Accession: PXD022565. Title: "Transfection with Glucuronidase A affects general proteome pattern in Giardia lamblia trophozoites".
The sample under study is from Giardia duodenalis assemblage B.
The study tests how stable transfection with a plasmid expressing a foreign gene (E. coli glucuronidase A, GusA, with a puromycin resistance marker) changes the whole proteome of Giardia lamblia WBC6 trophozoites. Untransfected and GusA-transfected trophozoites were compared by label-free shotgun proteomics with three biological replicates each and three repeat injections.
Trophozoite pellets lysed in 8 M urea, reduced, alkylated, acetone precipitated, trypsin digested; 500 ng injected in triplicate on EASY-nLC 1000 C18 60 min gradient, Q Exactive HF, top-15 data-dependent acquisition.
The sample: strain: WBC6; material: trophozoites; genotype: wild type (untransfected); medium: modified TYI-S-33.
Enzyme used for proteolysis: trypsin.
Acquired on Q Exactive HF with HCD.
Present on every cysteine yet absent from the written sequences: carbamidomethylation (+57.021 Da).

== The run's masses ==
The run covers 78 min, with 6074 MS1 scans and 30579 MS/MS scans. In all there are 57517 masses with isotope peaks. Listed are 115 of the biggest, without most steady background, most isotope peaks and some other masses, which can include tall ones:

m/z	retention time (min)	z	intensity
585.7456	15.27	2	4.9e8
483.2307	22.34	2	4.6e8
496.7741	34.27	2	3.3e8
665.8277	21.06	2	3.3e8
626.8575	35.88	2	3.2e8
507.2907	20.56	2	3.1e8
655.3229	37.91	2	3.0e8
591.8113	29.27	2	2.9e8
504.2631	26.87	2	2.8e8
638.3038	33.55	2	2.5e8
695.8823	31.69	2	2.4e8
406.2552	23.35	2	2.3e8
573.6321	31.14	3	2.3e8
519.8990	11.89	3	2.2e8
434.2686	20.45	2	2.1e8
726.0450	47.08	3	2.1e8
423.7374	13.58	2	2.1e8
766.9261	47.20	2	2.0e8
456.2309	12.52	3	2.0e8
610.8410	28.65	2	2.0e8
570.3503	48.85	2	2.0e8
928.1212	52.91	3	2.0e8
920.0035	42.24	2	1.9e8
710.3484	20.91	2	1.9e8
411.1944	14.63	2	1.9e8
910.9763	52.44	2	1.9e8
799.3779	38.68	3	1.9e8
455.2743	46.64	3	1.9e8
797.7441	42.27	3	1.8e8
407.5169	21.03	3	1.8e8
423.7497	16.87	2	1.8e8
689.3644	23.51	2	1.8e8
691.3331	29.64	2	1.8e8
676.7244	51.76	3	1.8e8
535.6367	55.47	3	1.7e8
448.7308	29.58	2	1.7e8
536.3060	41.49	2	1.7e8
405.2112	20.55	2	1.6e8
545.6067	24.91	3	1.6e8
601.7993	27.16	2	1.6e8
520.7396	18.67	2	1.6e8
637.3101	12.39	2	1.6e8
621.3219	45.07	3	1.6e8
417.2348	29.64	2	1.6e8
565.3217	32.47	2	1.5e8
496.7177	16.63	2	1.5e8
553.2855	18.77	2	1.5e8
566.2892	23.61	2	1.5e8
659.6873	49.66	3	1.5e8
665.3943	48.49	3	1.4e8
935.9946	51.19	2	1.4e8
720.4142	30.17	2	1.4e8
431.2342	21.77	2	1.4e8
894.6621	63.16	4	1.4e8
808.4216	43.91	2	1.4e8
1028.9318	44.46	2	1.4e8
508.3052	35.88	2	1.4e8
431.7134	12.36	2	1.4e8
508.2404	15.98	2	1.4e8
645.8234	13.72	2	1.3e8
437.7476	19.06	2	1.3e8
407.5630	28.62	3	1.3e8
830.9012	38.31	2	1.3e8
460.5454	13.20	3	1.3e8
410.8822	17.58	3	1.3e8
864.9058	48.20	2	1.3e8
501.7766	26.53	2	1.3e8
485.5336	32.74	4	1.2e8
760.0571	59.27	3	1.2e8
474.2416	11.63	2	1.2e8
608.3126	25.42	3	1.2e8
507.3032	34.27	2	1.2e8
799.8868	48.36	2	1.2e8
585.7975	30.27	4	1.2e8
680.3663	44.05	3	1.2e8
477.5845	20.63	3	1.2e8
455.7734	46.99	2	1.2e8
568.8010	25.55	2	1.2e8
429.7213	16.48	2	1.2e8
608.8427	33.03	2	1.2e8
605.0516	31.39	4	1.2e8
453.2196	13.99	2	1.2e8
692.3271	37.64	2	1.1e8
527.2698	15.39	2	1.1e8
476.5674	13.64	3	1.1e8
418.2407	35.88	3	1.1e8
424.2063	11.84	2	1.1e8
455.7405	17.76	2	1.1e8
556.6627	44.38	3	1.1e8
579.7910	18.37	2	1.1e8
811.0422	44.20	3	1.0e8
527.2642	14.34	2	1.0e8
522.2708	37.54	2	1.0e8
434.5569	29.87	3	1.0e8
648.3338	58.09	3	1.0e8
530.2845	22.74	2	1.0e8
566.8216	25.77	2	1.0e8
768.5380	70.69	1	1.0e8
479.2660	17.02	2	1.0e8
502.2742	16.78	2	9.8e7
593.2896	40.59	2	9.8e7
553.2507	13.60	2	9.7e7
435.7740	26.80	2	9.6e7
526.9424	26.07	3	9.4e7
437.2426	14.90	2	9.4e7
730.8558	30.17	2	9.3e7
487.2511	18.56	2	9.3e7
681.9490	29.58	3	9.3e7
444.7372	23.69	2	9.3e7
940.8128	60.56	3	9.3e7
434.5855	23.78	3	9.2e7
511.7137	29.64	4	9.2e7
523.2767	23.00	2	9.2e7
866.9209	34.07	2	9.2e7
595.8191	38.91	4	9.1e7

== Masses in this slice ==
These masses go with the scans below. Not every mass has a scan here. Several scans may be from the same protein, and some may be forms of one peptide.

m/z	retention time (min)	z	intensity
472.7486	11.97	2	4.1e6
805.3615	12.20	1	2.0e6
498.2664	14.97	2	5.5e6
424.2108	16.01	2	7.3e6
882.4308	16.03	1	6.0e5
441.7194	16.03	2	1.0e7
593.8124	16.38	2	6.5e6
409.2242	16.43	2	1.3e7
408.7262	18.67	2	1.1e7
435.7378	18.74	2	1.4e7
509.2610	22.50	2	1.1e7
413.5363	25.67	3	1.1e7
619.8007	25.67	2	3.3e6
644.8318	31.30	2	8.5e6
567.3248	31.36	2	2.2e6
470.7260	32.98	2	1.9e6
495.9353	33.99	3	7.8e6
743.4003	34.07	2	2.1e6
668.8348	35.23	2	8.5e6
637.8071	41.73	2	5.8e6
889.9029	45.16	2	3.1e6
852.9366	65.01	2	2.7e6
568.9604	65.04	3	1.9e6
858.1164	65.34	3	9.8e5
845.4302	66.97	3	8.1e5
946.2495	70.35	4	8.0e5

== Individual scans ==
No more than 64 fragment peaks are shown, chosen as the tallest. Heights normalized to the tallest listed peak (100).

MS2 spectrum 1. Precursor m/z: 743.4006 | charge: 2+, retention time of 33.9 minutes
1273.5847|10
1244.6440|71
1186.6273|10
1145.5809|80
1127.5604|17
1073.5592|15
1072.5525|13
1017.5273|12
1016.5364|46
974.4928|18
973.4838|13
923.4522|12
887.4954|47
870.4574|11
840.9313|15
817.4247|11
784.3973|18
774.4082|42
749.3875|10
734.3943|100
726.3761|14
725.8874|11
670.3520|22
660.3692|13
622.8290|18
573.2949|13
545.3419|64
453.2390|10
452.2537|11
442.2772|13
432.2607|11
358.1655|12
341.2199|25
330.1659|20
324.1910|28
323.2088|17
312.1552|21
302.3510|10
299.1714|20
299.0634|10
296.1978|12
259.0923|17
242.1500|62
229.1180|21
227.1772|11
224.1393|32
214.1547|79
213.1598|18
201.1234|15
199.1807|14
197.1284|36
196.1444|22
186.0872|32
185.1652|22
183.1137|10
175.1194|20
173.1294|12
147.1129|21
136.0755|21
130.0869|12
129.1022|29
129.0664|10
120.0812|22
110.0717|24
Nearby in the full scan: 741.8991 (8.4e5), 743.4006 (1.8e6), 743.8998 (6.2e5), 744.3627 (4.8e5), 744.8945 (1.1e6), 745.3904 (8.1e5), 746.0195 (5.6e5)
Fragment matches: y1 = 147.1129; y3 = 432.2607; y4 = 545.3419; y5 = 660.3692; y6 = 774.4082; y7 = 887.4954; y8 = 1016.5364; y9 = 1145.5809; y9²⁺ = 573.2949; y10 = 1244.6440; y10²⁺ = 622.8290; b2 = 242.1500; b3 = 341.2199; b11²⁺ = 670.3520; y1-H2O = 129.1022; y1-NH3 = 130.0869; y9-H2O = 1127.5604; b2-H2O = 224.1393; b3-H2O = 323.2088; b3-NH3 = 324.1910; b4-H2O = 452.2537; b4-NH3 = 453.2390; b8-H2O = 923.4522; a2 = 214.1547; precursor-H2O²⁺ = 734.3943; int LV-CO = 185.1652; int VE-CO = 201.1234; int LV = 213.1598; int VE = 229.1180; int EE = 259.0923
Shortlist:
1) QLVEELNDLREK | 0.99
Protein: Median body protein / Chromosome segregation protein SMC (QR46_1201, A0A132NXI7)

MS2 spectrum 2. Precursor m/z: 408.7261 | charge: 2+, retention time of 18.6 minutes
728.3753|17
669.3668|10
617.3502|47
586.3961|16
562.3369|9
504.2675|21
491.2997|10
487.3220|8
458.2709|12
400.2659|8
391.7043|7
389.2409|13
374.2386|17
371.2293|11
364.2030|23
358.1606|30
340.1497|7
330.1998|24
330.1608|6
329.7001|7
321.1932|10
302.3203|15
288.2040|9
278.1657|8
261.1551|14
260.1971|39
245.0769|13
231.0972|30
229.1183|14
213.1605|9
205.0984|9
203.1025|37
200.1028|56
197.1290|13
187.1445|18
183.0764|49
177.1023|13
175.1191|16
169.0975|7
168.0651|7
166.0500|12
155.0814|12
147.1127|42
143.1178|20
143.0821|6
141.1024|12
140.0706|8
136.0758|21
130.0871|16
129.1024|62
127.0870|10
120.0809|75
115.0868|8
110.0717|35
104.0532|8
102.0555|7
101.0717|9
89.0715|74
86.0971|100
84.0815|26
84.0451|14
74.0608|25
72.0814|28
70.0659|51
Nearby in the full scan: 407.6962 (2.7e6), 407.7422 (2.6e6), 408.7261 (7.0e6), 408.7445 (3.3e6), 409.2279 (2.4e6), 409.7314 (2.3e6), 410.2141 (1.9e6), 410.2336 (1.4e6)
Fragment matches: y1 = 147.1127; y2 = 260.1971; y3 = 389.2409; y4 = 504.2675; y5 = 617.3502; b2 = 200.1028; y1-H2O = 129.1024; y1-NH3 = 130.0871; y3-H2O = 371.2293; y6-NH3 = 728.3753; y6-H2O²⁺ = 364.2030; b2-NH3 = 183.0764; int IDE-H2O = 340.1497; int IDE = 358.1606; imm E-H2O = 84.0451; imm K-NH3 = 84.0815; imm L/I = 86.0971; imm Q = 101.0717; imm E = 102.0555
Shortlist:
1) AQIDELK | 0.99
Protein: Median body protein / Chromosome segregation protein SMC (QR46_1201, A0A132NXI7)

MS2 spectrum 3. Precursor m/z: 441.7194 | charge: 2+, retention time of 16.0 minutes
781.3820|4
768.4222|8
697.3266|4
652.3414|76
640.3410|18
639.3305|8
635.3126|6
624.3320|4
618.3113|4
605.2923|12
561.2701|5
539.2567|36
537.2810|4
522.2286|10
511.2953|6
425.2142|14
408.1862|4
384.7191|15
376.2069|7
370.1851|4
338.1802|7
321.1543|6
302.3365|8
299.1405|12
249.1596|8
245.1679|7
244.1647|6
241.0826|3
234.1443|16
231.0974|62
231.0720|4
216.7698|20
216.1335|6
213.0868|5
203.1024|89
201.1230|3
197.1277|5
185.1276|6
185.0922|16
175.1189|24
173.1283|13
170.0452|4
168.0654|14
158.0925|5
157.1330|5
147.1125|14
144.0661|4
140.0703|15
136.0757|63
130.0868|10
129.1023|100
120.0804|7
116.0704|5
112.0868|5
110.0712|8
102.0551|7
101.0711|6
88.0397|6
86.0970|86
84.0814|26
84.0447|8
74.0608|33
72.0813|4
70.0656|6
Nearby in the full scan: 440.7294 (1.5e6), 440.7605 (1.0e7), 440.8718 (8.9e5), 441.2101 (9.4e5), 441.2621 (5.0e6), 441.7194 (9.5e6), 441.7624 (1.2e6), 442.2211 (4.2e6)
Fragment matches: y1 = 175.1189; y2 = 338.1802; y3 = 425.2142; y4 = 539.2567; y5 = 652.3414; y6 = 781.3820; b2 = 231.0974; y1-NH3 = 158.0925; y2-NH3 = 321.1543; y3-NH3 = 408.1862; y4-NH3 = 522.2286; y5-NH3 = 635.3126; b2-H2O = 213.0868; a1 = 74.0608; a2 = 203.1024; imm E-H2O = 84.0447; imm L/I = 86.0970; imm E = 102.0551; imm R-NH3 = 112.0868; imm Y = 136.0757
Shortlist:
1) TELNSYR | 0.99
Protein: Median body protein / Chromosome segregation protein SMC (QR46_1201, A0A132NXI7)

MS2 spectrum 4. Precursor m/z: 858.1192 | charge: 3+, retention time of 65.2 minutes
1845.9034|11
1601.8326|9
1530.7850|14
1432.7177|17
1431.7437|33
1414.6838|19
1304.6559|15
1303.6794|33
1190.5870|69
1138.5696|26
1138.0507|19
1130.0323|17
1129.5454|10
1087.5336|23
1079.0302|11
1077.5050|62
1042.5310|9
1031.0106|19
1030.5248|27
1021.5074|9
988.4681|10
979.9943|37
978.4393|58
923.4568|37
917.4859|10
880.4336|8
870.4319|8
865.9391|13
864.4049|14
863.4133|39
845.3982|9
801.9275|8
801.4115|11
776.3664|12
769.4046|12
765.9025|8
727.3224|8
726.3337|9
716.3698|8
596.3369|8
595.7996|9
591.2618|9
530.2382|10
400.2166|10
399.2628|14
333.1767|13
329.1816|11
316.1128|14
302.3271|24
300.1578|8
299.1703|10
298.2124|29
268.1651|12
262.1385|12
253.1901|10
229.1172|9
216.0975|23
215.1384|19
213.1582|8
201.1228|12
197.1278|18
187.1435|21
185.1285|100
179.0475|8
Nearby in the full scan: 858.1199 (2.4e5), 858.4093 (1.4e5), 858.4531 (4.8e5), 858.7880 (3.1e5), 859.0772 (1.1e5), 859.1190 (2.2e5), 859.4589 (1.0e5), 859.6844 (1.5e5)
Fragment matches: y2 = 262.1385; y3 = 333.1767; y5 = 591.2618; y7 = 776.3664; y8 = 863.4133; y9 = 978.4393; y10 = 1077.5050; y11 = 1190.5870; y11²⁺ = 595.7996; y12 = 1303.6794; y13 = 1431.7437; y13²⁺ = 716.3698; y14 = 1530.7850; y14²⁺ = 765.9025; y15 = 1601.8326; y15²⁺ = 801.4115; y16²⁺ = 865.9391; y17 = 1845.9034; y17²⁺ = 923.4568; y18²⁺ = 979.9943; y19²⁺ = 1030.5248; y20²⁺ = 1087.5336; y21²⁺ = 1138.0507; b2 = 185.1285; b3 = 298.2124; b4 = 399.2628; b10 = 1042.5310; y8-H2O = 845.3982; y13-NH3 = 1414.6838; y19-H2O²⁺ = 1021.5074; y20-NH3²⁺ = 1079.0302; y21-NH3²⁺ = 1129.5454; b6-H2O = 596.3369; int LT-CO = 187.1435; int LT-H2O = 197.1278; int LD-CO = 201.1228; int LV = 213.1582; int LT = 215.1384; int TN = 216.0975; int LD = 229.1172; int AVQ = 299.1703; int EAV = 300.1578; int DEA = 316.1128; int LTN = 329.1816; int ALTN = 400.2166
Shortlist:
1) LALTNTLDEAVQILVDSGKEEADK | 0.99
Protein: Median body protein / Chromosome segregation protein SMC (QR46_1201, A0A132NXI7)

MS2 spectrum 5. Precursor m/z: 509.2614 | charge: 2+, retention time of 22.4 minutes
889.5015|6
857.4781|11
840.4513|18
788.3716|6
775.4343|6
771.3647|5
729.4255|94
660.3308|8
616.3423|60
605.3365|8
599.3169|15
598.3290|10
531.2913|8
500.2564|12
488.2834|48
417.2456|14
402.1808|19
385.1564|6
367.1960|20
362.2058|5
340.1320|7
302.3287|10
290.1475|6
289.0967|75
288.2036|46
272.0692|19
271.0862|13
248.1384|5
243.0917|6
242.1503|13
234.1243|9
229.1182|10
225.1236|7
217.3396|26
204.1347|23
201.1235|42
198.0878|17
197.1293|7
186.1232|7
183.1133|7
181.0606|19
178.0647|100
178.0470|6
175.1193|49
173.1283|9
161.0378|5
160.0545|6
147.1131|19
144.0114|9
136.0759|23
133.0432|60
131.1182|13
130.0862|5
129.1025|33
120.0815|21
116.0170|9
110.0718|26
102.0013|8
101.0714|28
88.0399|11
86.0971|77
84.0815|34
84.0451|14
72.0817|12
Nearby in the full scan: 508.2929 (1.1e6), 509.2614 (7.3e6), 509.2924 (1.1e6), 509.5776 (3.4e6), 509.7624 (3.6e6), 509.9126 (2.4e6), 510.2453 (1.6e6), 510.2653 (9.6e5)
Fragment matches: y1 = 175.1193; y2 = 288.2036; y3 = 417.2456; y4 = 488.2834; y5 = 616.3423; y6 = 729.4255; y7 = 857.4781; b2 = 289.0967; b3 = 402.1808; y5-H2O = 598.3290; y5-NH3 = 599.3169; y7-NH3 = 840.4513; b2-H2O = 271.0862; b2-NH3 = 272.0692; b3-NH3 = 385.1564; a1 = 133.0432; precursor-H2O²⁺ = 500.2564; int QL = 242.1503; imm E-H2O = 84.0451; imm L/I = 86.0971; imm Q = 101.0714
Shortlist:
1) CQLQAELR | 0.99
Protein: Median body protein / Chromosome segregation protein SMC (QR46_1201, A0A132NXI7)

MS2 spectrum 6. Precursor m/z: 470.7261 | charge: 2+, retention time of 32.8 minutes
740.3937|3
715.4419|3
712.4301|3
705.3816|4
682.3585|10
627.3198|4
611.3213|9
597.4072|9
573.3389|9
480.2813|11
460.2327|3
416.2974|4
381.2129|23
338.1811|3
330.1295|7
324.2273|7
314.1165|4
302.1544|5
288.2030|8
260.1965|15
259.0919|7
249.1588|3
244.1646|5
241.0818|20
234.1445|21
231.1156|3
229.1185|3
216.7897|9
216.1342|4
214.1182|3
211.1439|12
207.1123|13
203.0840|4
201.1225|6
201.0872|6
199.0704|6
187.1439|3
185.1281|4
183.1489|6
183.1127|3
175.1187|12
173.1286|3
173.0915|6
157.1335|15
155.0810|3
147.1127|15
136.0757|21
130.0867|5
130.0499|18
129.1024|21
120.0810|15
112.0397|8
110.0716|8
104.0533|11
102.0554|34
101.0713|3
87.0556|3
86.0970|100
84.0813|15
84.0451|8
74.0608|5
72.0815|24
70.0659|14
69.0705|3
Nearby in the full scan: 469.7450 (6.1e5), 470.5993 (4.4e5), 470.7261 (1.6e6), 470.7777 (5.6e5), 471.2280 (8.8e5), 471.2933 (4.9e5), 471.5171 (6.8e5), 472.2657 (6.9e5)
Fragment matches: y1 = 147.1127; y2 = 234.1445; y3 = 381.2129; y4 = 480.2813; y5 = 611.3213; y6 = 682.3585; b1 = 130.0499; b2 = 259.0919; b3 = 330.1295; y1-H2O = 129.1024; y1-NH3 = 130.0867; y2-H2O = 216.1342; b2-H2O = 241.0818; a1 = 102.0554; int AMV = 302.1544; imm V = 72.0815; imm E-H2O = 84.0451; imm K-NH3 = 84.0813; imm M = 104.0533; imm F = 120.0810
Shortlist:
1) [+42.0106]-SEAMVFSK | 0.99
Protein: Median body protein / Chromosome segregation protein SMC (QR46_1201, A0A132NXI7)

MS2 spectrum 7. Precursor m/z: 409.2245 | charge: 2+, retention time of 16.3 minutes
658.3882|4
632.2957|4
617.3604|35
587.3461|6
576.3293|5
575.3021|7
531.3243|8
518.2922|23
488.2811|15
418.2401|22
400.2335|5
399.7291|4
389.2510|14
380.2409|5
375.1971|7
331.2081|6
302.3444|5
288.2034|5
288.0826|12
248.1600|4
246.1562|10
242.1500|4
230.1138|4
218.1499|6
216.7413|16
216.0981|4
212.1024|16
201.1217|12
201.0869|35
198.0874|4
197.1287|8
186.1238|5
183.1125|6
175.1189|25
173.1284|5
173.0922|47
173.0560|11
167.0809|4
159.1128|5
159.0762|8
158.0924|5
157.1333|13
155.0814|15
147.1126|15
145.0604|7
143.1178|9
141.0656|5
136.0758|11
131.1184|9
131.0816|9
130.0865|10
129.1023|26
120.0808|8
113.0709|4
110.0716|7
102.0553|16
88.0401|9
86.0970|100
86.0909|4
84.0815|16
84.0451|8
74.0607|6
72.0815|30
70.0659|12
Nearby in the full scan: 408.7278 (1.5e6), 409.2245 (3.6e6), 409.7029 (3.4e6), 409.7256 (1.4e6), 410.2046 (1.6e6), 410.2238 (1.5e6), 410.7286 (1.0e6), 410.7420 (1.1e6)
Fragment matches: y1 = 175.1189; y2 = 288.2034; y3 = 389.2510; y4 = 518.2922; y5 = 617.3604; b2 = 201.0869; y1-NH3 = 158.0924; a2 = 173.0922; imm V = 72.0815; imm T = 74.0607; imm E-H2O = 84.0451; imm L/I = 86.0970; imm E = 102.0553
Shortlist:
1) AEVETLR | 0.99
Protein: Median body protein / Chromosome segregation protein SMC (QR46_1201, A0A132NXI7)
Further peaks fit a co-eluting peptide: GTAVIEAR [z=2] - b2 = 159.0762; b3 = 230.1138; y2 = 246.1562; y3 = 375.1971; y4 = 488.2811; y6 = 658.3882

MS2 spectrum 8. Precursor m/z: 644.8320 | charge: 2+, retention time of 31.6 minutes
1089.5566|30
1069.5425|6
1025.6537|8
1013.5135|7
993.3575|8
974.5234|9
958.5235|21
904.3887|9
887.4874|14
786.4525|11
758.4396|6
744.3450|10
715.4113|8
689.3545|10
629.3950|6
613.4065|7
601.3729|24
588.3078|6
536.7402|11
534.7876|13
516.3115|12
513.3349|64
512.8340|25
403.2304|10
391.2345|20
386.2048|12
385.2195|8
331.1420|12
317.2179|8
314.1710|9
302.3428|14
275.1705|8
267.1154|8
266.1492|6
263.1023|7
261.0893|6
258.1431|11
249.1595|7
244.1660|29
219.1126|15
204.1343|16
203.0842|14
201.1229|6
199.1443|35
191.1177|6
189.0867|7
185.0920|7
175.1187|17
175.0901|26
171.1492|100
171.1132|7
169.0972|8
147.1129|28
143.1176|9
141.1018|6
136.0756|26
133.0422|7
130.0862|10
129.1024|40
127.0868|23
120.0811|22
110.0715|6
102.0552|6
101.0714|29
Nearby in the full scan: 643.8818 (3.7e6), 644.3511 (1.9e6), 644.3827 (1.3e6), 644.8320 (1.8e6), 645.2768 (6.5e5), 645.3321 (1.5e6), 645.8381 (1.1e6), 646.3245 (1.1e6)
Fragment matches: y1 = 147.1129; y2 = 275.1705; y3 = 403.2304; y4 = 516.3115; y5 = 629.3950; y6 = 758.4396; y7 = 887.4874; y8 = 958.5235; b2 = 203.0842; b3 = 331.1420; y1-H2O = 129.1024; y1-NH3 = 130.0862; y2-NH3 = 258.1431; y3-H2O = 385.2195; y3-NH3 = 386.2048; y9-NH3 = 1069.5425; y9-H2O²⁺ = 534.7876; a2 = 175.0901; imm Q = 101.0714; imm E = 102.0552
Shortlist:
1) AMQAEELLQQK | 0.99
Protein: Median body protein / Chromosome segregation protein SMC (QR46_1201, A0A132NXI7)
Further peaks fit a co-eluting peptide: VVDSTANPIFPK [z=2] - b2 = 199.1443; y2 = 244.1660; b3 = 314.1710; y3 = 391.2345; y5 = 601.3729; y6 = 715.4113; y7 = 786.4525; y9 = 974.5234; y10 = 1089.5566

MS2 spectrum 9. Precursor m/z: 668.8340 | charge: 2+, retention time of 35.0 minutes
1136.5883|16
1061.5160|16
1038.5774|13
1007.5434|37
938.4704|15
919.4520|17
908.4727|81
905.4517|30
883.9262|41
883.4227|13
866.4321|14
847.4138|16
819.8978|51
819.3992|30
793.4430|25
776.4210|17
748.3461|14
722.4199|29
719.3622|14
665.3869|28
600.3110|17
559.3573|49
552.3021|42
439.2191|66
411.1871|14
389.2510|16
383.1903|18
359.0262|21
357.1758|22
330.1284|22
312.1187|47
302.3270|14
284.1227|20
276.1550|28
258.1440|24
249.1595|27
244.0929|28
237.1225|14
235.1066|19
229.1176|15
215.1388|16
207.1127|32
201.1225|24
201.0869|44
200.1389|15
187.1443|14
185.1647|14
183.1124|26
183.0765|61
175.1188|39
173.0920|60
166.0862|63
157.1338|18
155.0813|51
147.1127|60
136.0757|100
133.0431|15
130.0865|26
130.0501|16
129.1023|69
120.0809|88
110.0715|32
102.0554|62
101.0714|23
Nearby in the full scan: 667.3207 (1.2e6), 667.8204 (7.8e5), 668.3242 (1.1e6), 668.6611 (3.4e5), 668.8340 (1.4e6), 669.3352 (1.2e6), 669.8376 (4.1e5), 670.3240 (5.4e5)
Fragment matches: y1 = 147.1127; y2 = 276.1550; y3 = 439.2191; y4 = 552.3021; y5 = 665.3869; y6 = 793.4430; y7 = 908.4727; y8 = 1007.5434; y9 = 1136.5883; b2 = 201.0869; b3 = 330.1284; b9 = 1061.5160; y1-H2O = 129.1023; y1-NH3 = 130.0865; y2-H2O = 258.1440; y6-NH3 = 776.4210; b2-H2O = 183.0765; b3-H2O = 312.1187; b4-H2O = 411.1871; a1 = 102.0554; a2 = 173.0920; int EV-CO = 201.1225; int EV = 229.1176; int DQ = 244.0929; int DQL = 357.1758; imm Q = 101.0714; imm Y = 136.0757
Shortlist:
1) EAEVDQLLYEK | 0.99
Protein: Median body protein / Chromosome segregation protein SMC (QR46_1201, A0A132NXI7)

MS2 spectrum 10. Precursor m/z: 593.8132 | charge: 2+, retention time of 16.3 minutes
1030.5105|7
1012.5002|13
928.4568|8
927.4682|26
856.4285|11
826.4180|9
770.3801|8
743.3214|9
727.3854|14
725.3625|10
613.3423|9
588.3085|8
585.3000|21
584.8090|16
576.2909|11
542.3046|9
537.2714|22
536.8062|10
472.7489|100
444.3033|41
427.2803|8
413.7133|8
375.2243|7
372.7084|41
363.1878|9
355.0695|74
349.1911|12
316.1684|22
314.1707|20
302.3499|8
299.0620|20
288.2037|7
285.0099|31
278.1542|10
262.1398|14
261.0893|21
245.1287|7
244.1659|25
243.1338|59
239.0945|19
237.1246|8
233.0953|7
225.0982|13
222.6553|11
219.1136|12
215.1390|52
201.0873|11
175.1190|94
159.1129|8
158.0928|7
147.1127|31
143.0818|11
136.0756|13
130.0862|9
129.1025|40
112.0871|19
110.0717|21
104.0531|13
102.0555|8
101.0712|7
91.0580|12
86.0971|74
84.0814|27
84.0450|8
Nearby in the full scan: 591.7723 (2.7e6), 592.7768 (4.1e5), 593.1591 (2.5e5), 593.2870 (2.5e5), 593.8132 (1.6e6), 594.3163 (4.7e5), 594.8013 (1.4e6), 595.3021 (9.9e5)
Fragment matches: y1 = 175.1190; y3 = 444.3033; y6²⁺ = 372.7084; y8²⁺ = 472.7489; y9²⁺ = 537.2714; b2 = 243.1338; b3 = 314.1707; b7 = 743.3214; b9 = 1012.5002; y1-NH3 = 158.0928; y3-NH3 = 427.2803; y4-NH3 = 542.3046; y5-NH3 = 613.3423; y6-NH3 = 727.3854; y7-NH3 = 856.4285; y8-NH3 = 927.4682; a2 = 215.1390; precursor-H2O²⁺ = 584.8090; precursor-NH3²⁺ = 585.3000; int EA = 201.0873; imm E-H2O = 84.0450; imm L/I = 86.0971; imm E = 102.0555; imm R-NH3 = 112.0871
Shortlist:
1) LEAENADLRR | 0.99
Protein: Median body protein / Chromosome segregation protein SMC (QR46_1201, A0A132NXI7)

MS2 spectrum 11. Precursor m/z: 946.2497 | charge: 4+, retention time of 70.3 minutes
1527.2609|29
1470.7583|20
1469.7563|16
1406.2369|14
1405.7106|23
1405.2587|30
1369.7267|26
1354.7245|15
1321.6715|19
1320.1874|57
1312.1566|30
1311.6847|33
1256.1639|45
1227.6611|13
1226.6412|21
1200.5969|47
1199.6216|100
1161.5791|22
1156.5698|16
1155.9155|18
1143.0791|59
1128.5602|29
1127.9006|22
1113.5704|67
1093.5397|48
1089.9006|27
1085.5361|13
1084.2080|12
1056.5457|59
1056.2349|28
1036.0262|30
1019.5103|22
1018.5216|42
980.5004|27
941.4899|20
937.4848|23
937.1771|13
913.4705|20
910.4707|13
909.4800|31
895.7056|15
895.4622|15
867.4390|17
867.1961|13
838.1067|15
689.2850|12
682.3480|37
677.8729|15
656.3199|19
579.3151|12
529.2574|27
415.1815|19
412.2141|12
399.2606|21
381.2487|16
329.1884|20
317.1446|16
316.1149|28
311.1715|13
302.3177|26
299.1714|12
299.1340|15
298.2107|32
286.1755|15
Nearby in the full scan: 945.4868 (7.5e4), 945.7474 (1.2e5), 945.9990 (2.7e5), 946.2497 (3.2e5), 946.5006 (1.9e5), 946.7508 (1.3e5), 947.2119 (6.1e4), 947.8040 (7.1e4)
Fragment matches: y6 = 682.3480; y8 = 909.4800; y9 = 1056.5457; y10 = 1113.5704; y11 = 1226.6412; y12 = 1354.7245; y12²⁺ = 677.8729; y13 = 1469.7563; y19²⁺ = 1036.0262; y20²⁺ = 1093.5397; y21²⁺ = 1143.0791; y22²⁺ = 1199.6216; y23²⁺ = 1256.1639; y24²⁺ = 1320.1874; y25²⁺ = 1369.7267; y25³⁺ = 913.4705; y26²⁺ = 1405.2587; y26³⁺ = 937.1771; y28²⁺ = 1527.2609; y28³⁺ = 1018.5216; y30³⁺ = 1089.9006; y31³⁺ = 1127.9006; y32³⁺ = 1161.5791; b3 = 298.2107; b4 = 399.2606; y24-NH3²⁺ = 1311.6847; b4-H2O = 381.2487; precursor-NH3⁴⁺ = 941.4899; int ALT = 286.1755; int TNT-H2O = 299.1340; int AVQ = 299.1714; int DEA = 316.1149; int TNT = 317.1446; int DEAV = 415.1815; y13 13C = 1470.7583
Shortlist:
1) LALTNTLDEAVQILVDSGKEEADKLGFNIYSAVSR picked at isotope +2 | 0.95
Protein: Median body protein / Chromosome segregation protein SMC (QR46_1201, A0A132NXI7)

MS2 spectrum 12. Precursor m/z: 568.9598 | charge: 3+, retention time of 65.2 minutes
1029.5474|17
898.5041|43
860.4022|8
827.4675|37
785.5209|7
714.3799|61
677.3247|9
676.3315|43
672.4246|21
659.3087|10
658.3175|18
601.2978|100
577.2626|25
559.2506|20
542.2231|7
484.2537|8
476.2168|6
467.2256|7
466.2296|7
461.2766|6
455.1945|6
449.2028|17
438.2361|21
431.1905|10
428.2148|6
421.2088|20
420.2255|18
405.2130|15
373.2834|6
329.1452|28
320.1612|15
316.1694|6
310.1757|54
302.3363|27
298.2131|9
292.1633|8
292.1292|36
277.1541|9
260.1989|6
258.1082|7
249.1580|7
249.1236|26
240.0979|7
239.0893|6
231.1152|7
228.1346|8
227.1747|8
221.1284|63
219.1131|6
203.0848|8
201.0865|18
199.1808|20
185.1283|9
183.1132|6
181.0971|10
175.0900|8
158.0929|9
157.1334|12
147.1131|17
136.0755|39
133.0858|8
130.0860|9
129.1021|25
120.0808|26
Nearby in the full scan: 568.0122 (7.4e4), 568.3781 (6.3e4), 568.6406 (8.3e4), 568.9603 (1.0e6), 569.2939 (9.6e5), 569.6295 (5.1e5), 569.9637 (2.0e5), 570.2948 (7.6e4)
Fragment matches: y1 = 147.1131; y2 = 310.1757; y3 = 438.2361; y4 = 601.2978; y5 = 714.3799; y6 = 827.4675; y7 = 898.5041; y8 = 1029.5474; b2 = 249.1236; b3 = 320.1612; b4 = 449.2028; b5 = 577.2626; b6 = 676.3315; y1-H2O = 129.1021; y1-NH3 = 130.0860; y3-H2O = 420.2255; y3-NH3 = 421.2088; b2-H2O = 231.1152; b4-H2O = 431.1905; b5-H2O = 559.2506; b6-H2O = 658.3175; b6-NH3 = 659.3087; b8-H2O = 860.4022; a2 = 221.1284; a3 = 292.1633; int AL-CO = 157.1334; int MA-CO = 175.0900; int AL = 185.1283; int LI-CO = 199.1808; int AE = 201.0865; int MA = 203.0848; int FA = 219.1131; int LI = 227.1747; int QV = 228.1346; int EQ-H2O = 240.0979; int IY-CO = 249.1580; int EQ = 258.1082; int IY = 277.1541; int YQ = 292.1292; int ALI = 298.2131; int MAL = 316.1694; int AEQ = 329.1452; int IYQ = 405.2130; int AEQV = 428.2148; int YQY = 455.1945; int ALIY = 461.2766; int FAEQ = 476.2168; imm F = 120.0808; imm Y = 136.0755
Shortlist:
1) TFAEQVMALIYQYK | 0.99
Protein: Median body protein / Chromosome segregation protein SMC (QR46_1201, A0A132NXI7)

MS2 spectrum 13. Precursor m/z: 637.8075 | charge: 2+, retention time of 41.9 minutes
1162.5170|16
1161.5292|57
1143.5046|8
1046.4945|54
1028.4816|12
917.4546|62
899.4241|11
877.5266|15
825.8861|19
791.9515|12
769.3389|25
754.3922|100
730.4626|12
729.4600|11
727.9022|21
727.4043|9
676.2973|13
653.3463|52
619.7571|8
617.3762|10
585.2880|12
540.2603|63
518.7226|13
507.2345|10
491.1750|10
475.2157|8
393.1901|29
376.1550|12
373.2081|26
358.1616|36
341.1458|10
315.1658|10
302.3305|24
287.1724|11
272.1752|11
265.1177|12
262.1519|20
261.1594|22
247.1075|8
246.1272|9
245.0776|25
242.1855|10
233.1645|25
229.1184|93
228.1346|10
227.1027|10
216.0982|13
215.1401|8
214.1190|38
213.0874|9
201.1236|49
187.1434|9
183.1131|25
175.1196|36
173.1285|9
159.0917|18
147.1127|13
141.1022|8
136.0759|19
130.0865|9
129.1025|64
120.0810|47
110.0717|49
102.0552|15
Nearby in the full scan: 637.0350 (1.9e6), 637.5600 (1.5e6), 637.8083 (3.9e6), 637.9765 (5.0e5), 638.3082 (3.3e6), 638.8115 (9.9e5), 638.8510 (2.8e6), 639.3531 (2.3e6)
Fragment matches: y1 = 175.1196; y2 = 262.1519; y3 = 393.1901; y4 = 540.2603; y5 = 653.3463; y6 = 754.3922; y7 = 917.4546; y8 = 1046.4945; y9 = 1161.5292; b2 = 229.1184; b3 = 358.1616; y8-H2O = 1028.4816; y9-H2O = 1143.5046; a2 = 201.1236; int TL-CO = 187.1434; int TL = 215.1401; int LF-CO = 233.1645; int DE = 245.0776; int YT-H2O = 247.1075; int LF = 261.1594; int YT = 265.1177; imm E = 102.0552; imm F = 120.0810; imm Y = 136.0759
Shortlist:
1) IDEYTLFMSR | 0.99
Protein: Median body protein / Chromosome segregation protein SMC (QR46_1201, A0A132NXI7)

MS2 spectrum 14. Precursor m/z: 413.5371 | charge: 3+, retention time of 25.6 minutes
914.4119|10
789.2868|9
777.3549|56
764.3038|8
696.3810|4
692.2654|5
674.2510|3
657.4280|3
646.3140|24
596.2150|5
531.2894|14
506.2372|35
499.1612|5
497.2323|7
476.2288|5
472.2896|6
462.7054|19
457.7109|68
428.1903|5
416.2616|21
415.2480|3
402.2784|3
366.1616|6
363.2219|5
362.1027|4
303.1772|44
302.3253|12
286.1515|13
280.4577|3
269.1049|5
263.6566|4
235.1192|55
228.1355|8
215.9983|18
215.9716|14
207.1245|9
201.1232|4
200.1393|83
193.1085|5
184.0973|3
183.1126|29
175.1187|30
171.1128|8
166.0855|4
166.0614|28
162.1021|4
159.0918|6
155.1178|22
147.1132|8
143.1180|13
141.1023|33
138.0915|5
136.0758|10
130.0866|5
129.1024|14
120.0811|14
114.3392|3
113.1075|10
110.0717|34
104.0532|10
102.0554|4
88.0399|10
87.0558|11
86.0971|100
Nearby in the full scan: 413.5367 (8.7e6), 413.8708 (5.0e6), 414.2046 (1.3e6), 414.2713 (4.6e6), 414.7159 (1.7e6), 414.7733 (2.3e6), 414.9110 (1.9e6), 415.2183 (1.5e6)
Fragment matches: y1 = 175.1187; y2 = 303.1772; y3 = 416.2616; y4 = 531.2894; y5 = 646.3140; y6 = 777.3549; y7 = 914.4119; y7²⁺ = 457.7109; y8²⁺ = 506.2372; b2 = 228.1355; y2-NH3 = 286.1515; y8-H2O²⁺ = 497.2323; a1 = 87.0558; a2 = 200.1393; int PH-CO = 207.1245; int PH = 235.1192; int HM = 269.1049; int MDD = 362.1027; int PHM = 366.1616; int HMDD = 499.1612; int PHMDD = 596.2150; imm L/I = 86.0971; imm D = 88.0399; imm M = 104.0532; imm H = 110.0717
Shortlist:
1) NLPHMDDLQR | 0.99
Protein: Median body protein / Chromosome segregation protein SMC (QR46_1201, A0A132NXI7)

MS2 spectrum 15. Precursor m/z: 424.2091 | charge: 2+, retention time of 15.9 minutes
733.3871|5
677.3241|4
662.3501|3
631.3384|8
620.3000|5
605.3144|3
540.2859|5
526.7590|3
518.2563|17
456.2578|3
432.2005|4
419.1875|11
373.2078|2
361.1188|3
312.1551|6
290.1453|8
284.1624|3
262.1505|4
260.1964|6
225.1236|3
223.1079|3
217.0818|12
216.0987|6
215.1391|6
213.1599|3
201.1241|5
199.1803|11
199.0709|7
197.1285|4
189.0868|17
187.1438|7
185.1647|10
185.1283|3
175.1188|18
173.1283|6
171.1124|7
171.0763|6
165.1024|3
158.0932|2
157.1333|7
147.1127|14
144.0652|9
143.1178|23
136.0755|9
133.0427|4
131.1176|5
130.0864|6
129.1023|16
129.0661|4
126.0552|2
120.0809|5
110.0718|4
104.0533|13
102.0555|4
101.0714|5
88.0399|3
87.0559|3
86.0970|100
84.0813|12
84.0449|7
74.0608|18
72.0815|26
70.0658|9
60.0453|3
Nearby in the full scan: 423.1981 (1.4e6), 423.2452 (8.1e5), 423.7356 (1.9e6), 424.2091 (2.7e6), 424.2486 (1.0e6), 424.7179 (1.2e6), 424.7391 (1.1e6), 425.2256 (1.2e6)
Fragment matches: y1 = 175.1188; y2 = 290.1453; y3 = 419.1875; y4 = 518.2563; y5 = 631.3384; b2 = 217.0818; y1-NH3 = 158.0932; b2-H2O = 199.0709; b3-H2O = 312.1551; a1 = 88.0399; a2 = 189.0868; int LV-CO = 185.1647; int TL-CO = 187.1438; int TL-H2O = 197.1285; int LV = 213.1599; int TL = 215.1391; imm V = 72.0815; imm T = 74.0608; imm E-H2O = 84.0449; imm L/I = 86.0970; imm E = 102.0555
Shortlist:
1) DTLVEDR | 0.90
Protein: Median body protein / Chromosome segregation protein SMC (QR46_1201, A0A132NXI7)

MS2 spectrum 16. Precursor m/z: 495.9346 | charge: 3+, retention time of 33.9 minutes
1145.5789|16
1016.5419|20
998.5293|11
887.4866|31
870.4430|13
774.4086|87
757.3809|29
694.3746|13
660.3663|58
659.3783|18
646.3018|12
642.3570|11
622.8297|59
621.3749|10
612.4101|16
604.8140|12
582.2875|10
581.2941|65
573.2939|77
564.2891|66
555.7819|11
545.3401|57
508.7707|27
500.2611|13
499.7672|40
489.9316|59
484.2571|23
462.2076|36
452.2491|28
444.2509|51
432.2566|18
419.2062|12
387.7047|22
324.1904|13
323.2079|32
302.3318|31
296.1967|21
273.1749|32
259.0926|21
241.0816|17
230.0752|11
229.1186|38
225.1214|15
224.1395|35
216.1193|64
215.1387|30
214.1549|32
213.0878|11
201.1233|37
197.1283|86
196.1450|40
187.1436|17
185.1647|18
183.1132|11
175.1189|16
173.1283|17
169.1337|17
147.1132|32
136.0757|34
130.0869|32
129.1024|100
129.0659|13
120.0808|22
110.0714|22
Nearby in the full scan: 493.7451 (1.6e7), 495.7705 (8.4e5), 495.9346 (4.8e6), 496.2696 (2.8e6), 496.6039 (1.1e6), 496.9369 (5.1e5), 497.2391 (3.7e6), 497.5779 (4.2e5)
The same neutral mass as scan 1, in a different charge state and at about the same time. The peaks in common include that scan's y4, y5, y6, y7, y8, y9, y9²⁺ and y10²⁺.
Fragment matches: y1 = 147.1132; y3 = 432.2566; y4 = 545.3401; y4²⁺ = 273.1749; y5 = 660.3663; y6 = 774.4086; y6²⁺ = 387.7047; y7 = 887.4866; y7²⁺ = 444.2509; y8 = 1016.5419; y8²⁺ = 508.7707; y9 = 1145.5789; y9²⁺ = 573.2939; y10²⁺ = 622.8297; y1-H2O = 129.1024; y1-NH3 = 130.0869; y5-H2O = 642.3570; y6-NH3 = 757.3809; y8-H2O = 998.5293; y8-H2O²⁺ = 499.7672; y8-NH3²⁺ = 500.2611; y9-H2O²⁺ = 564.2891; b2-H2O = 224.1395; b2-NH3 = 225.1214; b3-H2O = 323.2079; b3-NH3 = 324.1904; b4-H2O = 452.2491; b5-H2O = 581.2941; b6-H2O = 694.3746; a2 = 214.1549; precursor-H2O³⁺ = 489.9316; int VE-CO = 201.1233; int VE = 229.1186; int ND = 230.0752; int EE-H2O = 241.0816; int EE = 259.0926
Shortlist:
1) QLVEELNDLREK | 0.99
Protein: Median body protein / Chromosome segregation protein SMC (QR46_1201, A0A132NXI7)

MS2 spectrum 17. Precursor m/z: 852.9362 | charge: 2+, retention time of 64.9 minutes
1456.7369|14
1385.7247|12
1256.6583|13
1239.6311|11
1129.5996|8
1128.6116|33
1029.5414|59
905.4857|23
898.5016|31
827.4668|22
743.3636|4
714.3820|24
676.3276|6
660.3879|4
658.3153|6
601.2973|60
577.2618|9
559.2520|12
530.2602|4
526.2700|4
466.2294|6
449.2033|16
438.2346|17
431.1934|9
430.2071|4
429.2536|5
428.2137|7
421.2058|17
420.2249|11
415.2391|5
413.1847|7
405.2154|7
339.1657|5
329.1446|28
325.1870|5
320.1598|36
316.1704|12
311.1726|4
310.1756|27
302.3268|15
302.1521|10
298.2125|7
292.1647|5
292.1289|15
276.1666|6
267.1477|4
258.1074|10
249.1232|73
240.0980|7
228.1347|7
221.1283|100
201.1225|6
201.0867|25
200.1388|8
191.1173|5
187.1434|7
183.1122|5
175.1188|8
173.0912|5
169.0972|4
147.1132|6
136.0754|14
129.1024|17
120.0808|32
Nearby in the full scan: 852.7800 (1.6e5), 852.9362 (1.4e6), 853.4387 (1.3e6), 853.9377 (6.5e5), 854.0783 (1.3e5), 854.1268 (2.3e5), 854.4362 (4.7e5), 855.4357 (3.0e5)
Same neutral mass as scan 12, at another charge and at about the same time. The peaks in common include that scan's y1, y2, y3, y4, y5, y6, y7 and y8.
Fragment matches: y1 = 147.1132; y2 = 310.1756; y3 = 438.2346; y4 = 601.2973; y5 = 714.3820; y6 = 827.4668; y7 = 898.5016; y8 = 1029.5414; y9 = 1128.6116; y11 = 1385.7247; y12 = 1456.7369; b2 = 249.1232; b3 = 320.1598; b4 = 449.2033; b5 = 577.2618; b6 = 676.3276; y1-H2O = 129.1024; y3-H2O = 420.2249; y3-NH3 = 421.2058; b3-H2O = 302.1521; b4-H2O = 431.1934; b5-H2O = 559.2520; b6-H2O = 658.3153; a2 = 221.1283; a3 = 292.1647; int AE-CO = 173.0912; int QV-CO = 200.1388; int AE = 201.0867; int QV = 228.1347; int EQ-H2O = 240.0980; int EQ = 258.1074; int YQ = 292.1289; int ALI = 298.2125; int MAL = 316.1704; int AEQ = 329.1446; int IYQ = 405.2154; int VMAL = 415.2391; int AEQV = 428.2137; int MALI = 429.2536; imm F = 120.0808; imm Y = 136.0754
Shortlist:
1) TFAEQVMALIYQYK | 0.99
Protein: Median body protein / Chromosome segregation protein SMC (QR46_1201, A0A132NXI7)

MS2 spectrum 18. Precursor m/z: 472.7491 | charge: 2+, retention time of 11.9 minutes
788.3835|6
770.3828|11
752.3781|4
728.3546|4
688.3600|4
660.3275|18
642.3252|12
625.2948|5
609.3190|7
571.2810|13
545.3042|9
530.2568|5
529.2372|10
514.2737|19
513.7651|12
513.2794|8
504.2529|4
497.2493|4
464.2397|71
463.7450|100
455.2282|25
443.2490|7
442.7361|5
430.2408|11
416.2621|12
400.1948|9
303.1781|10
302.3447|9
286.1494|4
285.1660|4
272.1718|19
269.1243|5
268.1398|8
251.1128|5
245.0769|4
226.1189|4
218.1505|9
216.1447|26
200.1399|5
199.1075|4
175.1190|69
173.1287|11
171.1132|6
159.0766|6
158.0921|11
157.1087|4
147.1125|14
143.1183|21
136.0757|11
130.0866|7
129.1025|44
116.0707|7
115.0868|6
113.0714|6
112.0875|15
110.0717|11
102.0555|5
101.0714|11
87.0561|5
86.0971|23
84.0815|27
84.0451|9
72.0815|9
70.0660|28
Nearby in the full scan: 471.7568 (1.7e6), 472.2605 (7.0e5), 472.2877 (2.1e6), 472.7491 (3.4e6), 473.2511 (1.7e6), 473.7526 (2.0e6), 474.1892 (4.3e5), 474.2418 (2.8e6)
Fragment matches: y1 = 175.1190; y2 = 303.1781; y3 = 416.2621; y4 = 545.3042; y5 = 660.3275; b2 = 285.1660; b3 = 400.1948; b4 = 529.2372; b5 = 642.3252; b6 = 770.3828; y1-H2O = 157.1087; y1-NH3 = 158.0921; y2-NH3 = 286.1494; b2-NH3 = 268.1398; b5-NH3 = 625.2948; a1 = 101.0714; precursor-H2O²⁺ = 463.7450; precursor-NH3²⁺ = 464.2397; int DE = 245.0769; imm E-H2O = 84.0451; imm L/I = 86.0971; imm E = 102.0555; imm R-NH3 = 112.0875
Shortlist:
1) QRDELQR | 0.99
Protein: Median body protein / Chromosome segregation protein SMC (QR46_1201, A0A132NXI7)

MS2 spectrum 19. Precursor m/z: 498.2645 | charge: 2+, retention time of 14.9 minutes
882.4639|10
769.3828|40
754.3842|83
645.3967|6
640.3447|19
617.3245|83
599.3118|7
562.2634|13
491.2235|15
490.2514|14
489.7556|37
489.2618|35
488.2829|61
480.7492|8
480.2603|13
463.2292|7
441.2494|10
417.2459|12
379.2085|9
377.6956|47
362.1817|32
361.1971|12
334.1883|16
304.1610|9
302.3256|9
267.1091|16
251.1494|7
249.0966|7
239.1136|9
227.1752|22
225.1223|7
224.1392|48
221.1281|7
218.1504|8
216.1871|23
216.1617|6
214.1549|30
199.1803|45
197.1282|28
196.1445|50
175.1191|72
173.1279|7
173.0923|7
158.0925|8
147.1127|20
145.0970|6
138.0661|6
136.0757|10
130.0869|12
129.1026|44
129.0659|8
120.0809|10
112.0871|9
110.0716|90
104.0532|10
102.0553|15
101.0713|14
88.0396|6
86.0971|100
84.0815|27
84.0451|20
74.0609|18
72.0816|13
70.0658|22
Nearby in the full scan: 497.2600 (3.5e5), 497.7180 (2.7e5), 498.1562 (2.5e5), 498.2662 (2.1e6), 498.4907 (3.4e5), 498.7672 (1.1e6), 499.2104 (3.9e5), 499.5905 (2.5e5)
Fragment matches: y1 = 175.1191; y2 = 304.1610; y3 = 417.2459; y4 = 488.2829; y5 = 617.3245; y6 = 754.3842; y6²⁺ = 377.6956; b3 = 379.2085; y1-NH3 = 158.0925; y5-H2O = 599.3118; b2-H2O = 224.1392; b2-NH3 = 225.1223; b3-H2O = 361.1971; b3-NH3 = 362.1817; b4-NH3 = 491.2235; b5-NH3 = 562.2634; a1 = 101.0713; a2 = 214.1549; precursor-H2O²⁺ = 489.2618; precursor-NH3²⁺ = 489.7556; int HE-CO = 239.1136; int HE-H2O = 249.0966; int LH = 251.1494; int HE = 267.1091; imm E-H2O = 84.0451; imm L/I = 86.0971; imm E = 102.0553; imm H = 110.0716; imm R-NH3 = 112.0871
Shortlist:
1) QLHEALER | 0.90
Protein: Median body protein / Chromosome segregation protein SMC (QR46_1201, A0A132NXI7)

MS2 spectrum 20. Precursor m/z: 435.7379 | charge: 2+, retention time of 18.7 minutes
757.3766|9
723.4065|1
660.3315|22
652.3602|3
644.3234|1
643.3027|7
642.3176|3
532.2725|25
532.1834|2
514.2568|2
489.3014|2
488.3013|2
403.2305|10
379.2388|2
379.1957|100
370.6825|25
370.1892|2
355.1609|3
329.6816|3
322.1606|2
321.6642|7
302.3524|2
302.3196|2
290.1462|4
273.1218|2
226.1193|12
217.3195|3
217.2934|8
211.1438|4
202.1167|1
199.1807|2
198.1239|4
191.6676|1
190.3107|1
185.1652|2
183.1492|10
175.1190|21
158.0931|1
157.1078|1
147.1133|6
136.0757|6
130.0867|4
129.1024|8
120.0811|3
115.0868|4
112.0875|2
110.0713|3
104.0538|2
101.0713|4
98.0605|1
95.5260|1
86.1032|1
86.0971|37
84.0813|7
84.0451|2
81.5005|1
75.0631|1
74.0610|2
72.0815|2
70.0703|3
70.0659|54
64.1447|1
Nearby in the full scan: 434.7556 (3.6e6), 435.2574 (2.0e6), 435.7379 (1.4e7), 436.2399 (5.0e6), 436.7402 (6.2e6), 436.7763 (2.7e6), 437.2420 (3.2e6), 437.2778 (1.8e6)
Fragment matches: y1 = 175.1190; y2 = 290.1462; y3 = 403.2305; y4 = 532.2725; y5 = 660.3315; y6²⁺ = 379.1957; b2 = 211.1438; y1-H2O = 157.1078; y1-NH3 = 158.0931; y2-NH3 = 273.1218; y4-H2O = 514.2568; y5-H2O = 642.3176; y5-NH3 = 643.3027; y5-H2O²⁺ = 321.6642; y6-H2O²⁺ = 370.1892; y6-NH3²⁺ = 370.6825; a2 = 183.1492; int PQ-CO = 198.1239; int PQ = 226.1193; int PQE = 355.1609; imm P = 70.0659; imm E-H2O = 84.0451; imm L/I = 86.0971; imm Q = 101.0713; imm R-NH3 = 112.0875
Shortlist:
1) LPQEIDR | 0.99
Protein: Median body protein / Chromosome segregation protein SMC (QR46_1201, A0A132NXI7)

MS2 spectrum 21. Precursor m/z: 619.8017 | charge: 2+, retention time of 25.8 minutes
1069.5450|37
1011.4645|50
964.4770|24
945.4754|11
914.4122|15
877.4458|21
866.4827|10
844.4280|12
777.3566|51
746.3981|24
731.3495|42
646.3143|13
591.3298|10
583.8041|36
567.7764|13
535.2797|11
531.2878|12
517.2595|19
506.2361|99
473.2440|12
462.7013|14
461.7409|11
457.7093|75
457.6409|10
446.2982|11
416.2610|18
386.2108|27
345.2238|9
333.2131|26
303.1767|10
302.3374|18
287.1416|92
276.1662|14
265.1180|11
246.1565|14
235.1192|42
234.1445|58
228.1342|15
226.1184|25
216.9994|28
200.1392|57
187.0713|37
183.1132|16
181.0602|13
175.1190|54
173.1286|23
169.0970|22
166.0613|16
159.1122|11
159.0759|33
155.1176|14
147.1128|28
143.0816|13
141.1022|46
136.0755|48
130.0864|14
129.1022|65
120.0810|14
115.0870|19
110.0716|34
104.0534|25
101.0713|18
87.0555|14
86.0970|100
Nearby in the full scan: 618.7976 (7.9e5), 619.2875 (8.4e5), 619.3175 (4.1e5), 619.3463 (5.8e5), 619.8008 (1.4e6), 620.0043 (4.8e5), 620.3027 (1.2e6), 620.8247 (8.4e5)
Same neutral mass as scan 14, at another charge and at about the same time. The peaks in common include scan 14's y2, y3, y4, y5, y6, y7, y7²⁺ and y8²⁺.
Fragment matches: y1 = 175.1190; y2 = 303.1767; y3 = 416.2610; y4 = 531.2878; y5 = 646.3143; y6 = 777.3566; y7 = 914.4122; y7²⁺ = 457.7093; y8 = 1011.4645; y8²⁺ = 506.2361; b2 = 228.1342; a1 = 87.0555; a2 = 200.1392; imm L/I = 86.0970; imm Q = 101.0713; imm M = 104.0534; imm H = 110.0716
Shortlist:
1) NLPHMDDLQR | 0.99
Protein: Median body protein / Chromosome segregation protein SMC (QR46_1201, A0A132NXI7)

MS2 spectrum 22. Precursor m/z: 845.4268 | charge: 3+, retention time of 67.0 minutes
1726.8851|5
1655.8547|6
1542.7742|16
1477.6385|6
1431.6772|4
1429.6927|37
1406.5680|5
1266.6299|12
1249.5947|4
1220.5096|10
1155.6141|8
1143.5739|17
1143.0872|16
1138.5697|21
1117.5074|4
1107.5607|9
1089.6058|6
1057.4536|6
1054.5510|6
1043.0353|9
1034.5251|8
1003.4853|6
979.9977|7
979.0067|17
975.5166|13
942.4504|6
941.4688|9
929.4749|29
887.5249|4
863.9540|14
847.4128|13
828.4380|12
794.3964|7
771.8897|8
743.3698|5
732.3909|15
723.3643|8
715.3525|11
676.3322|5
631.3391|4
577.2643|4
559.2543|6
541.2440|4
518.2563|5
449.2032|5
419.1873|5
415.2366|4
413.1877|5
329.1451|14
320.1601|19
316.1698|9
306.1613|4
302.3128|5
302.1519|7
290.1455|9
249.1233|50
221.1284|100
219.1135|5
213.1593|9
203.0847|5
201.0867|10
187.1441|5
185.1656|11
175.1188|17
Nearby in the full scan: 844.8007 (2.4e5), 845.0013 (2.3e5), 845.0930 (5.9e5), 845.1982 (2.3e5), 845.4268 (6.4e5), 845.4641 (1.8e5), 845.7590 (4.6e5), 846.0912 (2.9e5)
Fragment matches: y1 = 175.1188; y2 = 290.1455; y3 = 419.1873; y4 = 518.2563; y5 = 631.3391; y5²⁺ = 316.1698; y6 = 732.3909; y7 = 847.4128; y8 = 975.5166; y9 = 1138.5697; y10 = 1266.6299; y11 = 1429.6927; y11²⁺ = 715.3525; y12 = 1542.7742; y12²⁺ = 771.8897; y13 = 1655.8547; y13²⁺ = 828.4380; y14 = 1726.8851; y14²⁺ = 863.9540; y15²⁺ = 929.4749; y16²⁺ = 979.0067; y17²⁺ = 1043.0353; y18²⁺ = 1107.5607; y19²⁺ = 1143.0872; b2 = 249.1233; b3 = 320.1601; b4 = 449.2032; b5 = 577.2643; b6 = 676.3322; y10-NH3 = 1249.5947; y17-NH3²⁺ = 1034.5251; b3-H2O = 302.1519; b5-H2O = 559.2543; a2 = 221.1284; int LV-CO = 185.1656; int AE = 201.0867; int MA = 203.0847; int LV = 213.1593; int FA = 219.1135; int AEQ = 329.1451; int VMAL = 415.2366
Shortlist:
1) TFAEQVMALIYQYKDTLVEDR picked at isotope +1 | 0.99
Protein: Median body protein / Chromosome segregation protein SMC (QR46_1201, A0A132NXI7)

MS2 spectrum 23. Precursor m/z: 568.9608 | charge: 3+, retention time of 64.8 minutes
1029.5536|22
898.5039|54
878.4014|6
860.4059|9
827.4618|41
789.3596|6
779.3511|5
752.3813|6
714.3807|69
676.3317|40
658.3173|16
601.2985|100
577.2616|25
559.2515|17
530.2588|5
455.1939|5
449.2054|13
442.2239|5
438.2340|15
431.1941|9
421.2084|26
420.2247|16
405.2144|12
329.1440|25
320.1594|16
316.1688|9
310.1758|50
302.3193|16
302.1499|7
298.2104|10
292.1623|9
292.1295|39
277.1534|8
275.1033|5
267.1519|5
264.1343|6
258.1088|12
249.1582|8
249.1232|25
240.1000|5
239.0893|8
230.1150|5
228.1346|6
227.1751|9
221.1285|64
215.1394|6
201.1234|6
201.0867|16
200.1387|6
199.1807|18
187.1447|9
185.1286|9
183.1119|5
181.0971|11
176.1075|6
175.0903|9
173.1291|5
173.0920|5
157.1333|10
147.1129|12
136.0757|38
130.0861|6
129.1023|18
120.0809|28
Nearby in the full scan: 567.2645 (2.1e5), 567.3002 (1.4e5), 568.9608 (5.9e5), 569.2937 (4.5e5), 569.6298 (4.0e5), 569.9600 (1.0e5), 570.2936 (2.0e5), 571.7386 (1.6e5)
Same neutral mass as scan 17, at another charge and at about the same time. Recurring here: scan 17's y1, y2, y3, y4, y5, y6, y7 and y8.
Fragment matches: y1 = 147.1129; y2 = 310.1758; y3 = 438.2340; y4 = 601.2985; y5 = 714.3807; y6 = 827.4618; y7 = 898.5039; y8 = 1029.5536; b2 = 249.1232; b3 = 320.1594; b4 = 449.2054; b5 = 577.2616; b6 = 676.3317; b8 = 878.4014; y1-H2O = 129.1023; y1-NH3 = 130.0861; y3-H2O = 420.2247; y3-NH3 = 421.2084; b3-H2O = 302.1499; b4-H2O = 431.1941; b5-H2O = 559.2515; b6-H2O = 658.3173; b7-H2O = 789.3596; a2 = 221.1285; a3 = 292.1623; int AL-CO = 157.1333; int AE-CO = 173.0920; int AL = 185.1286; int LI-CO = 199.1807; int QV-CO = 200.1387; int AE = 201.0867; int LI = 227.1751; int QV = 228.1346; int EQ-CO = 230.1150; int EQ-H2O = 240.1000; int IY-CO = 249.1582; int EQ = 258.1088; int YQ-CO = 264.1343; int IY = 277.1534; int YQ = 292.1295; int ALI = 298.2104; int MAL = 316.1688; int AEQ = 329.1440; int IYQ = 405.2144; int YQY = 455.1939; imm F = 120.0809; imm Y = 136.0757
Shortlist:
1) TFAEQVMALIYQYK | 0.99
Protein: Median body protein / Chromosome segregation protein SMC (QR46_1201, A0A132NXI7)

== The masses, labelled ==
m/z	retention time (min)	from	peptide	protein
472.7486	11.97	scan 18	QRDELQR	Median body protein / Chromosome segregation protein SMC (A0A132NXI7)
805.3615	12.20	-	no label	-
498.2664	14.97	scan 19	QLHEALER	Median body protein / Chromosome segregation protein SMC (A0A132NXI7)
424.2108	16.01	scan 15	DTLVEDR	Median body protein / Chromosome segregation protein SMC (A0A132NXI7)
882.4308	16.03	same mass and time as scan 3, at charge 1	TELNSYR	Median body protein / Chromosome segregation protein SMC (A0A132NXI7)
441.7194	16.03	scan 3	TELNSYR	Median body protein / Chromosome segregation protein SMC (A0A132NXI7)
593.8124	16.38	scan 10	LEAENADLRR	Median body protein / Chromosome segregation protein SMC (A0A132NXI7)
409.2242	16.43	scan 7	AEVETLR	Median body protein / Chromosome segregation protein SMC (A0A132NXI7)
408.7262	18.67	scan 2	AQIDELK	Median body protein / Chromosome segregation protein SMC (A0A132NXI7)
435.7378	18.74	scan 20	LPQEIDR	Median body protein / Chromosome segregation protein SMC (A0A132NXI7)
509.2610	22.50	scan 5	CQLQAELR	Median body protein / Chromosome segregation protein SMC (A0A132NXI7)
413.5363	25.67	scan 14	NLPHMDDLQR	Median body protein / Chromosome segregation protein SMC (A0A132NXI7)
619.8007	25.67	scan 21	NLPHMDDLQR	Median body protein / Chromosome segregation protein SMC (A0A132NXI7)
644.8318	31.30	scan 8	AMQAEELLQQK	Median body protein / Chromosome segregation protein SMC (A0A132NXI7)
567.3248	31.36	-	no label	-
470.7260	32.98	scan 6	[+42.0106]-SEAMVFSK	Median body protein / Chromosome segregation protein SMC (A0A132NXI7)
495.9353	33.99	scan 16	QLVEELNDLREK	Median body protein / Chromosome segregation protein SMC (A0A132NXI7)
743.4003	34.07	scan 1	QLVEELNDLREK	Median body protein / Chromosome segregation protein SMC (A0A132NXI7)
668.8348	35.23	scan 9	EAEVDQLLYEK	Median body protein / Chromosome segregation protein SMC (A0A132NXI7)
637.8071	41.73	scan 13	IDEYTLFMSR	Median body protein / Chromosome segregation protein SMC (A0A132NXI7)
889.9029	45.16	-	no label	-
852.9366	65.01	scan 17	TFAEQVMALIYQYK	Median body protein / Chromosome segregation protein SMC (A0A132NXI7)
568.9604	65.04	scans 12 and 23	TFAEQVMALIYQYK	Median body protein / Chromosome segregation protein SMC (A0A132NXI7)
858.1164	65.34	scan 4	LALTNTLDEAVQILVDSGKEEADK	Median body protein / Chromosome segregation protein SMC (A0A132NXI7)
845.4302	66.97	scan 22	TFAEQVMALIYQYKDTLVEDR picked at isotope +1	Median body protein / Chromosome segregation protein SMC (A0A132NXI7)
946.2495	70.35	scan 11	LALTNTLDEAVQILVDSGKEEADKLGFNIYSAVSR picked at isotope +2	Median body protein / Chromosome segregation protein SMC (A0A132NXI7)

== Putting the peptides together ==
- Scans 1, 2, 3, 4, 5, 6, 7, 8, 9, 10, 11, 12, 13, 14, 15, 16, 17, 18, 19, 20, 21, 22 and 23: 19 peptides of Median body protein / Chromosome segregation protein SMC (QR46_1201, A0A132NXI7). These scans cover residues 2-19, 27-82, 129-136, 157-163, 197-203, 214-230, 273-279, 288-297, 327-337, 343-350, 416-426, 431-437 and 452-463 of its 857 residues.